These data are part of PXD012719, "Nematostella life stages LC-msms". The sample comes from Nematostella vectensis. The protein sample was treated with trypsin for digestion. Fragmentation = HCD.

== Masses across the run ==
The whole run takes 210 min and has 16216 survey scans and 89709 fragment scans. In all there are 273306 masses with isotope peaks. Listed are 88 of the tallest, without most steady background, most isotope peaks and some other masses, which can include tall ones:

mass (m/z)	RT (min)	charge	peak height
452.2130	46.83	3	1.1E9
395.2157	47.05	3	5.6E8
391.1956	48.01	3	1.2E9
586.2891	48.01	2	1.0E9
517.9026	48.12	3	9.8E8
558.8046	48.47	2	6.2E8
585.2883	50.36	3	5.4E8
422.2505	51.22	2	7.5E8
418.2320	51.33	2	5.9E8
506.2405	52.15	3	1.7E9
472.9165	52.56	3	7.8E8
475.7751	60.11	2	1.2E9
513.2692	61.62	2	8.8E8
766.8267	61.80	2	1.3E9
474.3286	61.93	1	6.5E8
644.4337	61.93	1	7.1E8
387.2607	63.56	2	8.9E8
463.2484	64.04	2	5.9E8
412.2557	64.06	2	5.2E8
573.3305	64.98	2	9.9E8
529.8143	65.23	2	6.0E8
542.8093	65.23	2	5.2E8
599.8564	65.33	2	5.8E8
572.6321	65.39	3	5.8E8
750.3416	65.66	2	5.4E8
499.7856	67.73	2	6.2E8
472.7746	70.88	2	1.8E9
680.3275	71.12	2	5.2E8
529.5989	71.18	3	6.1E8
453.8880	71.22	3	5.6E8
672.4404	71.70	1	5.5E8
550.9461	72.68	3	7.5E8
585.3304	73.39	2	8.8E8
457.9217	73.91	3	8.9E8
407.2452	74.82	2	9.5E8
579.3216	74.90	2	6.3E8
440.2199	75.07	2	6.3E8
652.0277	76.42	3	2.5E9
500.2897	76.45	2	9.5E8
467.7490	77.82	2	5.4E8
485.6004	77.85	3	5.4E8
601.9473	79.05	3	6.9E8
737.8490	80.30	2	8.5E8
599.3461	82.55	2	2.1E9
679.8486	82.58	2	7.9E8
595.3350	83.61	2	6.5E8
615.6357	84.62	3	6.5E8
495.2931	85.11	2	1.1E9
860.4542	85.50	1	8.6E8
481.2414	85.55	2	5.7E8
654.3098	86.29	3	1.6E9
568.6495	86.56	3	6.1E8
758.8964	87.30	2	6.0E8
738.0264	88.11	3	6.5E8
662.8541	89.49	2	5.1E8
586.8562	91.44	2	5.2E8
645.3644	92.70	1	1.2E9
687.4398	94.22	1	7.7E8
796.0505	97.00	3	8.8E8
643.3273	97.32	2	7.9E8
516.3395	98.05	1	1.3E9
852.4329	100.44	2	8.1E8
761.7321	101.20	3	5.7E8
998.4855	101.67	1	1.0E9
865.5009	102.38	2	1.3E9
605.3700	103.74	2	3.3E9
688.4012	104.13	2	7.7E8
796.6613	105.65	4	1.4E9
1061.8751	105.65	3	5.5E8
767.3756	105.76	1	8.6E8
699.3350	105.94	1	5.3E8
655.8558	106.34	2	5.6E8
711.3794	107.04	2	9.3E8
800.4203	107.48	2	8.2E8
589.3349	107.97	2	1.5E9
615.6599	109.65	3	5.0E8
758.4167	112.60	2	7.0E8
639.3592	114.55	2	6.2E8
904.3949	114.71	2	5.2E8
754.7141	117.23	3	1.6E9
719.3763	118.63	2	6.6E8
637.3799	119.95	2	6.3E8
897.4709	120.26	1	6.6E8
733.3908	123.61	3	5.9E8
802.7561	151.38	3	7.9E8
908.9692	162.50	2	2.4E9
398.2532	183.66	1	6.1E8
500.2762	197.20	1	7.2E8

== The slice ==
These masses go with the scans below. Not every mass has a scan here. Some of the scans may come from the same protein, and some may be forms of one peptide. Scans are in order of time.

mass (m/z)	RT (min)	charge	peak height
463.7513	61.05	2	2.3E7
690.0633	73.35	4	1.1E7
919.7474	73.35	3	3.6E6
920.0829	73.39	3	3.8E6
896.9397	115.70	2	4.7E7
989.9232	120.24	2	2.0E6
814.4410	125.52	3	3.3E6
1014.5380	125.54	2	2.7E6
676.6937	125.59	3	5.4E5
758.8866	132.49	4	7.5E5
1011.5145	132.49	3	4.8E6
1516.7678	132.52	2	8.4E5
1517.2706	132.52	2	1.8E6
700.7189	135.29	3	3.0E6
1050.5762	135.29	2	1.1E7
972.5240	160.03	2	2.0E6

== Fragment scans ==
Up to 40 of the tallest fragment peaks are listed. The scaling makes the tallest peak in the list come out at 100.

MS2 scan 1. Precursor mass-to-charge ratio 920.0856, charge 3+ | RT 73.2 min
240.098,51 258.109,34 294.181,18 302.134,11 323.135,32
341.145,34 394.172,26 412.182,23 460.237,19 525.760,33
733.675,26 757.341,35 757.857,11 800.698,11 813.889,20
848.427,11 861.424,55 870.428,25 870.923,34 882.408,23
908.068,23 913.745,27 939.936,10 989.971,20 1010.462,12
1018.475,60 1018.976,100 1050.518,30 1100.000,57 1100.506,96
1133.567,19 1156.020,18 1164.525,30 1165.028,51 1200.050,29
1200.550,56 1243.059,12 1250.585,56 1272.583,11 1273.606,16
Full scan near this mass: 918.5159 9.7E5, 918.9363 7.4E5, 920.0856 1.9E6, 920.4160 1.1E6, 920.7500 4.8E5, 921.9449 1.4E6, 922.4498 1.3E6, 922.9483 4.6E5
Likeliest peptide: EQTAEYGTNHIYNADTFNEMRPR picked at isotope +1
Certainty: 0.90
What each peak is:
240.098	b2-H2O
258.109	b2
302.134	internal TAE
341.145	b3-H2O
412.182	b4-H2O
525.760	y8²⁺
757.341	y12²⁺
813.889	y13²⁺
882.408	y14²⁺
913.745	p-H2O³⁺
989.971	y16²⁺
1018.475	y17²⁺
1018.976	y17²⁺ M+1
1050.518	y8
1100.000	y18²⁺
1100.506	y18²⁺ M+1
1156.020	y19-NH3²⁺
1164.525	y19²⁺
1165.028	y19²⁺ M+1
1200.050	y20²⁺
1200.550	y20²⁺ M+1
1250.585	y21²⁺

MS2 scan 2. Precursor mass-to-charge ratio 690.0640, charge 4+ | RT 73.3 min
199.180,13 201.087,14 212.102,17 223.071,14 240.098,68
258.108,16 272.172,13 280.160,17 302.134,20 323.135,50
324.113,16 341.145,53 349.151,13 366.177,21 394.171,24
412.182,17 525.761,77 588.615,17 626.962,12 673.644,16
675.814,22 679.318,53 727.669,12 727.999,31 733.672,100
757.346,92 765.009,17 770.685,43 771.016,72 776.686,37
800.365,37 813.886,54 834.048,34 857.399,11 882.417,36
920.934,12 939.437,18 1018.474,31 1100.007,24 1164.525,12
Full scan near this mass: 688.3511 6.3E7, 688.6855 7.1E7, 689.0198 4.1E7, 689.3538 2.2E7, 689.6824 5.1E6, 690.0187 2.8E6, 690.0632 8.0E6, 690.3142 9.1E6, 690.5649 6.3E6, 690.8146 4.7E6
Likeliest peptide: EQTAEYGTNHIYNADTFNEMRPR
Certainty: 0.99
What each peak is:
201.087	internal AE
240.098	b2-H2O
258.108	b2
272.172	y2
280.160	y4²⁺
302.134	internal TAE
341.145	b3-H2O
349.151	internal YNA
412.182	b4-H2O
525.761	y8²⁺
588.615	y14³⁺
675.814	y11²⁺
679.318	y17³⁺
733.672	y18³⁺
757.346	y12²⁺
776.686	y19³⁺
800.365	y20³⁺
813.886	y13²⁺
834.048	y21³⁺
882.417	y14²⁺
939.437	y15²⁺
1018.474	y17²⁺
1100.007	y18²⁺
1164.525	y19²⁺

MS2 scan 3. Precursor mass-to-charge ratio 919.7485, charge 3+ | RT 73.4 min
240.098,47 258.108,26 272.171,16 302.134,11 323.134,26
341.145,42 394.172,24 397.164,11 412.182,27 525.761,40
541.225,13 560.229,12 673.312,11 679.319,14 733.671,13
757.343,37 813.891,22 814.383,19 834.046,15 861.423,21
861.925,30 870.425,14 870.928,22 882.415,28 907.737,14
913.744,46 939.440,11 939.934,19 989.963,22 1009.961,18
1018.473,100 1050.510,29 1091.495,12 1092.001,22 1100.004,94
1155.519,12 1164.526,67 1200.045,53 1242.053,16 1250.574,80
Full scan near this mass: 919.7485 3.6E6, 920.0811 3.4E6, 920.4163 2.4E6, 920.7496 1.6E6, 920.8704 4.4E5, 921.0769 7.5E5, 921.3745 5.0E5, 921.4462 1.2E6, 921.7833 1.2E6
The same neutral mass as scan 2, in a different charge state and at about the same time. The peaks in common include that scan's y12²⁺, y13²⁺, y14²⁺, y15²⁺, y17²⁺, y18²⁺, y19²⁺ and y21³⁺.
Likeliest peptide: EQTAEYGTNHIYNADTFNEMRPR
Certainty: 0.99
What each peak is:
240.098	b2-H2O
258.108	b2
272.171	y2
302.134	internal TAE
341.145	b3-H2O
412.182	b4-H2O
525.761	y8²⁺
541.225	b5-H2O
757.343	y12²⁺
813.891	y13²⁺
834.046	y21³⁺
882.415	y14²⁺
913.744	p-H2O³⁺
939.440	y15²⁺
939.934	y15²⁺ M+1
989.963	y16²⁺
1009.961	y17-NH3²⁺
1018.473	y17²⁺
1050.510	y8
1091.495	y18-NH3²⁺
1092.001	y18-NH3²⁺ M+1
1100.004	y18²⁺
1155.519	y19-H2O²⁺
1164.526	y19²⁺
1200.045	y20²⁺
1242.053	y21-NH3²⁺
1250.574	y21²⁺

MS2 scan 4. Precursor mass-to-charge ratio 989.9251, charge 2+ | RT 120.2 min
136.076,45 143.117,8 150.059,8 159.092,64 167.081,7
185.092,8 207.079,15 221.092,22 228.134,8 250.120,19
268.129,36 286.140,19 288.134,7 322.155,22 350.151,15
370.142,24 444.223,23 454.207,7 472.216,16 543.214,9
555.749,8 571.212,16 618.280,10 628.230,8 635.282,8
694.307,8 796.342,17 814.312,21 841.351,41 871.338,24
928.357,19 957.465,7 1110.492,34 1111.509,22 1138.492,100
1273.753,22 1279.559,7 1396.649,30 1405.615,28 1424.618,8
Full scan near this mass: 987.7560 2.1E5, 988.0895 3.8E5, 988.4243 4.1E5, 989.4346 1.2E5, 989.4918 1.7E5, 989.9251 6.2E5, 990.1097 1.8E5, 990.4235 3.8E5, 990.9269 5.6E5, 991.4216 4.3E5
Likeliest peptide: MGNMHGWGGPLPSTWYGM
Certainty: 0.99
What each peak is:
136.076	imm. Y
150.059	y1
159.092	imm. W
167.081	internal PS-H2O
185.092	internal PS
207.079	y2
221.092	internal YG
268.129	internal PST-H2O
286.140	internal PST
288.134	internal TW
322.155	internal WY-CO
350.151	internal WY
370.142	y3
472.216	internal PSTW
543.214	a5
571.212	b5
618.280	b12²⁺
628.230	b6
635.282	internal PSTWY
796.342	b15-H2O²⁺
814.312	b7
841.351	y7
871.338	b8
928.357	b9
1110.492	a11
1138.492	b11
1405.615	b14-H2O

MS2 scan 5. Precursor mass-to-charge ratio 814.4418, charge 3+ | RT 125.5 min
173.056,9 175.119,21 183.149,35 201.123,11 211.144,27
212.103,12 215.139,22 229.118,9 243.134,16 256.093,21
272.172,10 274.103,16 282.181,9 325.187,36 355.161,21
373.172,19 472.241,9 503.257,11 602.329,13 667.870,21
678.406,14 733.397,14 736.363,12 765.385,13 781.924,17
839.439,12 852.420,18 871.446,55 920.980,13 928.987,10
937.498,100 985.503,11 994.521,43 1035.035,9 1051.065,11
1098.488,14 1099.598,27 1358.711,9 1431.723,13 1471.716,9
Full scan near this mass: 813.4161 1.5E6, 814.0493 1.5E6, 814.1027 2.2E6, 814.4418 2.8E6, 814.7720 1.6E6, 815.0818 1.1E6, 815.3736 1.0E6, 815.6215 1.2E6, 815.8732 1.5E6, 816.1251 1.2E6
Likeliest peptide: LEPLNPVDLDNWIKDYALRR picked at isotope +1
Certainty: 0.90
What each peak is:
175.119	y1
183.149	internal PL-CO
201.123	internal DL-CO
211.144	internal PL
212.103	internal NP
215.139	a2
229.118	internal DL
243.134	b2
325.187	internal PLN
602.329	y9-NH3²⁺
667.870	y10²⁺
678.406	y5
733.397	y18³⁺
781.924	y12²⁺
839.439	y13²⁺
928.987	y15-NH3²⁺
937.498	y15²⁺
994.521	y16²⁺
1051.065	y17²⁺
1099.598	y18²⁺

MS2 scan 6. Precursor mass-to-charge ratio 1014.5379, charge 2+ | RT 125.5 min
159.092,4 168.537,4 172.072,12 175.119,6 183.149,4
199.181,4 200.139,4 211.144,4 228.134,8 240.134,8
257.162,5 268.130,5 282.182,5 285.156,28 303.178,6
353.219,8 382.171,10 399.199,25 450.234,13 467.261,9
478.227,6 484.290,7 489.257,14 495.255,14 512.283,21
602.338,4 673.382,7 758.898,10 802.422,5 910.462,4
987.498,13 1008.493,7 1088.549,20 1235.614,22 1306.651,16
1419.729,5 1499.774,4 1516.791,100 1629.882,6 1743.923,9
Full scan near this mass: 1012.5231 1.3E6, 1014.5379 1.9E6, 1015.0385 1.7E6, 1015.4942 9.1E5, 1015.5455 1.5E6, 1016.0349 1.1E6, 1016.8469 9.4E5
Likeliest peptide: NGINLPLAFTGQEAIWQR
Certainty: 0.99
What each peak is:
159.092	imm. W
172.072	b2
175.119	y1
183.149	internal LP-CO
200.139	internal IN-CO
211.144	internal LP
228.134	internal IN
257.162	a3
268.130	b3-NH3
282.182	internal PLA
285.156	b3
303.178	y2
382.171	b4-NH3
399.199	b4
484.290	a5
489.257	y3
495.255	b5-NH3
512.283	b5
602.338	y4
673.382	y5
758.898	y13²⁺
802.422	y6
987.498	y8
1088.549	y9
1235.614	y10
1306.651	y11
1419.729	y12
1499.774	y13-NH3
1516.791	y13
1629.882	y14
1743.923	y15

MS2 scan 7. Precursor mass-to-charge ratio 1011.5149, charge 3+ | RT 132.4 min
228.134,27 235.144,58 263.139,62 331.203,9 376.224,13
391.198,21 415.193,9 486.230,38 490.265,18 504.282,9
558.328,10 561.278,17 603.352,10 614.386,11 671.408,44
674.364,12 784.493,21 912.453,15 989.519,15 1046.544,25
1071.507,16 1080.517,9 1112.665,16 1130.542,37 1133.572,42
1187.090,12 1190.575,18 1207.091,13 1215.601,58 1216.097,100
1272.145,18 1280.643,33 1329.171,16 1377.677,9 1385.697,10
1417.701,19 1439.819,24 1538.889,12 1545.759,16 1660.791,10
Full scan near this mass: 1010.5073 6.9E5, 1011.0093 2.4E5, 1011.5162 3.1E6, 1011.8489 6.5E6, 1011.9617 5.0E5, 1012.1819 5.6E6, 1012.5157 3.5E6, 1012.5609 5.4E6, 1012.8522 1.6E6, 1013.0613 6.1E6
Likeliest peptide: VYLNLGLTQQELDQHFSGPAFLAWER
Certainty: 0.99
What each peak is:
228.134	internal LN
235.144	a2
263.139	b2
376.224	b3
391.198	internal YLN
490.265	b4
504.282	internal YLNL
561.278	y4
603.352	b5
674.364	y5
989.519	y8
1046.544	y9
1071.507	y18-NH3²⁺
1130.542	y19²⁺
1133.572	y10
1187.090	y20²⁺
1207.091	y21-NH3²⁺
1215.601	y21²⁺
1216.097	y21²⁺ M+1
1272.145	b23²⁺
1280.643	y11
1329.171	y23²⁺
1385.697	y24²⁺
1417.701	y12
1545.759	y13
1660.791	y14

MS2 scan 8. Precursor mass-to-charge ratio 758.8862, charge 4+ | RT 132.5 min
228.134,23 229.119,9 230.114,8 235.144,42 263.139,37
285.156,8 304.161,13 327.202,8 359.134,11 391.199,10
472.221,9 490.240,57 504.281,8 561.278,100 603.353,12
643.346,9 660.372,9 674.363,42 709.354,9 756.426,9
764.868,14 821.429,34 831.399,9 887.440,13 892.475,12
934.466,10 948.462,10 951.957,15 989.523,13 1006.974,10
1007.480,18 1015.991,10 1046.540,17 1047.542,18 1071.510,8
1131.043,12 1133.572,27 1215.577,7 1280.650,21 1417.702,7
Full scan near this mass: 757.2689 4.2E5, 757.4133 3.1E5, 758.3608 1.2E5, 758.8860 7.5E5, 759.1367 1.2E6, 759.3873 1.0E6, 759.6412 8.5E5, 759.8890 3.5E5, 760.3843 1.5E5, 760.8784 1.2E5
Same neutral mass as scan 7, in a different charge state and at about the same time. The peaks in common include scan 7's b5, y4, y5, y8, y9, y10, y11 and y12.
Likeliest peptide: VYLNLGLTQQELDQHFSGPAFLAWER
Certainty: 0.99
What each peak is:
228.134	internal LN
229.119	internal LD
230.114	internal TQ
235.144	a2
263.139	b2
285.156	internal NLG
304.161	y2
391.199	internal YLN
490.240	y3
504.281	internal YLNL
561.278	y4
603.353	b5
643.346	b6-NH3
660.372	b6
674.363	y5
709.354	y12²⁺
756.426	b7-NH3
764.868	y13-NH3²⁺
821.429	y6
887.440	y15²⁺
892.475	y7
951.957	y16²⁺
989.523	y8
1006.974	y17-H2O²⁺
1007.480	y17-NH3²⁺
1015.991	y17²⁺
1046.540	y9
1047.542	y9 M+1
1071.510	y18-NH3²⁺
1133.572	y10
1280.650	y11
1417.702	y12

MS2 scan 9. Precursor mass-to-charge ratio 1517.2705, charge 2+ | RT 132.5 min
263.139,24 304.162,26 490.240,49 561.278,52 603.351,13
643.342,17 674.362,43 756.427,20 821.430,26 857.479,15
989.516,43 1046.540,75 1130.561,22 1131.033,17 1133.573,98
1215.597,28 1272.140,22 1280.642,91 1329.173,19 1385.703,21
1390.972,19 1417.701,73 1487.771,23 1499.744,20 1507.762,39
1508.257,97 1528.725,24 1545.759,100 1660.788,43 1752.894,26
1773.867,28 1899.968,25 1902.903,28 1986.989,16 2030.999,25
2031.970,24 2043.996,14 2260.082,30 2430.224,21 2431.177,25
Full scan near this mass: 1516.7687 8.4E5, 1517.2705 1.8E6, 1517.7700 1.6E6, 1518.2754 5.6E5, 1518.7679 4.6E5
Likeliest peptide: VYLNLGLTQQELDQHFSGPAFLAWER picked at isotope +1
Certainty: 0.99
What each peak is:
263.139	b2
304.162	y2
490.240	y3
561.278	y4
603.351	b5
643.342	b6-NH3
674.362	y5
756.427	b7-NH3
821.430	y6
857.479	b8-NH3
989.516	y8
1046.540	y9
1133.573	y10
1215.597	y21²⁺
1272.140	b23²⁺
1280.642	y11
1329.173	y23²⁺
1385.703	y24²⁺
1417.701	y12
1487.771	b13
1507.762	p-H2O²⁺
1508.257	p-NH3²⁺
1528.725	y13-NH3
1545.759	y13
1660.788	y14
1752.894	b15
1773.867	y15
1899.968	b16
1902.903	y16
1986.989	b17
2043.996	b18
2260.082	y19

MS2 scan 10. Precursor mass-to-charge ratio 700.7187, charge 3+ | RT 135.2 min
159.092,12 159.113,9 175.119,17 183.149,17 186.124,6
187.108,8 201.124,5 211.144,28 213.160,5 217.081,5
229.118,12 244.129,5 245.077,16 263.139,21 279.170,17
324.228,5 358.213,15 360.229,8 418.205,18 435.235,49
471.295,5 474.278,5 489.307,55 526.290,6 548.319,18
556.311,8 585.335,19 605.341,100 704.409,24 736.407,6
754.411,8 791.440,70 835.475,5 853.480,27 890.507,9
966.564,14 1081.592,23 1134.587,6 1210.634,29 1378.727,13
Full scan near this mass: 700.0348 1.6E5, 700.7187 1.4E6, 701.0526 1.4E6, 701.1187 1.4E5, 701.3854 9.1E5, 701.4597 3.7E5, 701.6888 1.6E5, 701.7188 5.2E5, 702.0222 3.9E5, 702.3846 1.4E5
Likeliest peptide: IPTPFPTVLDEVSVGIPYR
Certainty: 0.99
What each peak is:
159.113	internal VS-CO
175.119	y1
183.149	a2
187.108	internal VS
201.124	internal TV
211.144	b2
213.160	internal VL
217.081	internal DE-CO
229.118	internal LD
244.129	internal SVG
245.077	internal DE
418.205	y3-NH3
435.235	y3
526.290	internal PTVLD
548.319	y4
556.311	b5
605.341	y5
704.409	y6
736.407	b7-H2O
754.411	b7
791.440	y7
835.475	b8-H2O
853.480	b8
890.507	y8
966.564	b9
1081.592	b10
1134.587	y10
1210.634	b11
1378.727	b13-H2O

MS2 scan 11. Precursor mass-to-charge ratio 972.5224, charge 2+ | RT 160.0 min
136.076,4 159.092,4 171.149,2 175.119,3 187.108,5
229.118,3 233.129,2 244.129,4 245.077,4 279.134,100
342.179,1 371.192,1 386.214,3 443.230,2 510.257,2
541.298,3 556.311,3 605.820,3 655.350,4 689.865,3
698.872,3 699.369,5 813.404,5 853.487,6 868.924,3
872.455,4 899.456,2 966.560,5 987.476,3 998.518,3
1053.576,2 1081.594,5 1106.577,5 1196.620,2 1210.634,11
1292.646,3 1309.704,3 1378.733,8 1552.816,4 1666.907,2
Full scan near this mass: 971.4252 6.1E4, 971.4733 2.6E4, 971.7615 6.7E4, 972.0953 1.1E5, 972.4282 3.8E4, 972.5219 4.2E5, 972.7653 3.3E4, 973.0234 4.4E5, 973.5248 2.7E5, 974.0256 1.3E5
Against scan 10, the neutral mass is about 156.10 Da lighter. Recurring here: scan 10's b5, b8, b9, b10 and b11. Moved by the same mass: scan 10's y3 to 279.134 (y2 here).
Likeliest peptide: IPTPFPTVLDEVSVGIPY
Certainty: 0.90
What each peak is:
136.076	imm. Y
187.108	internal VS
229.118	internal LD
244.129	internal SVG
245.077	internal DE
279.134	y2
342.179	internal PFP
443.230	internal PTPF
556.311	b5
853.487	b8
966.560	b9
1081.594	b10
1210.634	b11
1309.704	b12
1378.733	b13-H2O
1552.816	b15

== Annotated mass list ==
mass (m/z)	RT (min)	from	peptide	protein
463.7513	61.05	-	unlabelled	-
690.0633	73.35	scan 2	EQTAEYGTNHIYNADTFNEMRPR	Alpha-N-acetylglucosaminidase (A7RQ06)
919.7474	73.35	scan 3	EQTAEYGTNHIYNADTFNEMRPR	Alpha-N-acetylglucosaminidase (A7RQ06)
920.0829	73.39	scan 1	EQTAEYGTNHIYNADTFNEMRPR picked at isotope +1	Alpha-N-acetylglucosaminidase (A7RQ06)
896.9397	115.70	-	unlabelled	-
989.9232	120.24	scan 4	MGNMHGWGGPLPSTWYGM	Alpha-N-acetylglucosaminidase (A7RQ06)
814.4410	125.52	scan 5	LEPLNPVDLDNWIKDYALRR picked at isotope +1	Alpha-N-acetylglucosaminidase (A7RQ06)
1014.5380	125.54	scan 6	NGINLPLAFTGQEAIWQR	Alpha-N-acetylglucosaminidase (A7RQ06)
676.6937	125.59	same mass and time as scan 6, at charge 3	NGINLPLAFTGQEAIWQR	Alpha-N-acetylglucosaminidase (A7RQ06)
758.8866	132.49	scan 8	VYLNLGLTQQELDQHFSGPAFLAWER	Alpha-N-acetylglucosaminidase (A7RQ06)
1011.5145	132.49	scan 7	VYLNLGLTQQELDQHFSGPAFLAWER	Alpha-N-acetylglucosaminidase (A7RQ06)
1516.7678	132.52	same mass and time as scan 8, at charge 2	VYLNLGLTQQELDQHFSGPAFLAWER	Alpha-N-acetylglucosaminidase (A7RQ06)
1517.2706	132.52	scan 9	VYLNLGLTQQELDQHFSGPAFLAWER picked at isotope +1	Alpha-N-acetylglucosaminidase (A7RQ06)
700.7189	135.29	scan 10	IPTPFPTVLDEVSVGIPYR	Alpha-N-acetylglucosaminidase (A7RQ06)
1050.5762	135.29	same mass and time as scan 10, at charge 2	IPTPFPTVLDEVSVGIPYR	Alpha-N-acetylglucosaminidase (A7RQ06)
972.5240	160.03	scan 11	IPTPFPTVLDEVSVGIPY	Alpha-N-acetylglucosaminidase (A7RQ06)

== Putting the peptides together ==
- Scans 1, 2, 3, 4, 5, 6, 7, 8, 9, 10 and 11: 7 peptides of Alpha-N-acetylglucosaminidase (NEMVEDRAFT_v1g89359, A7RQ06). These scans cover residues 48-66, 98-159, 236-258 and 402-421 of its 675 residues.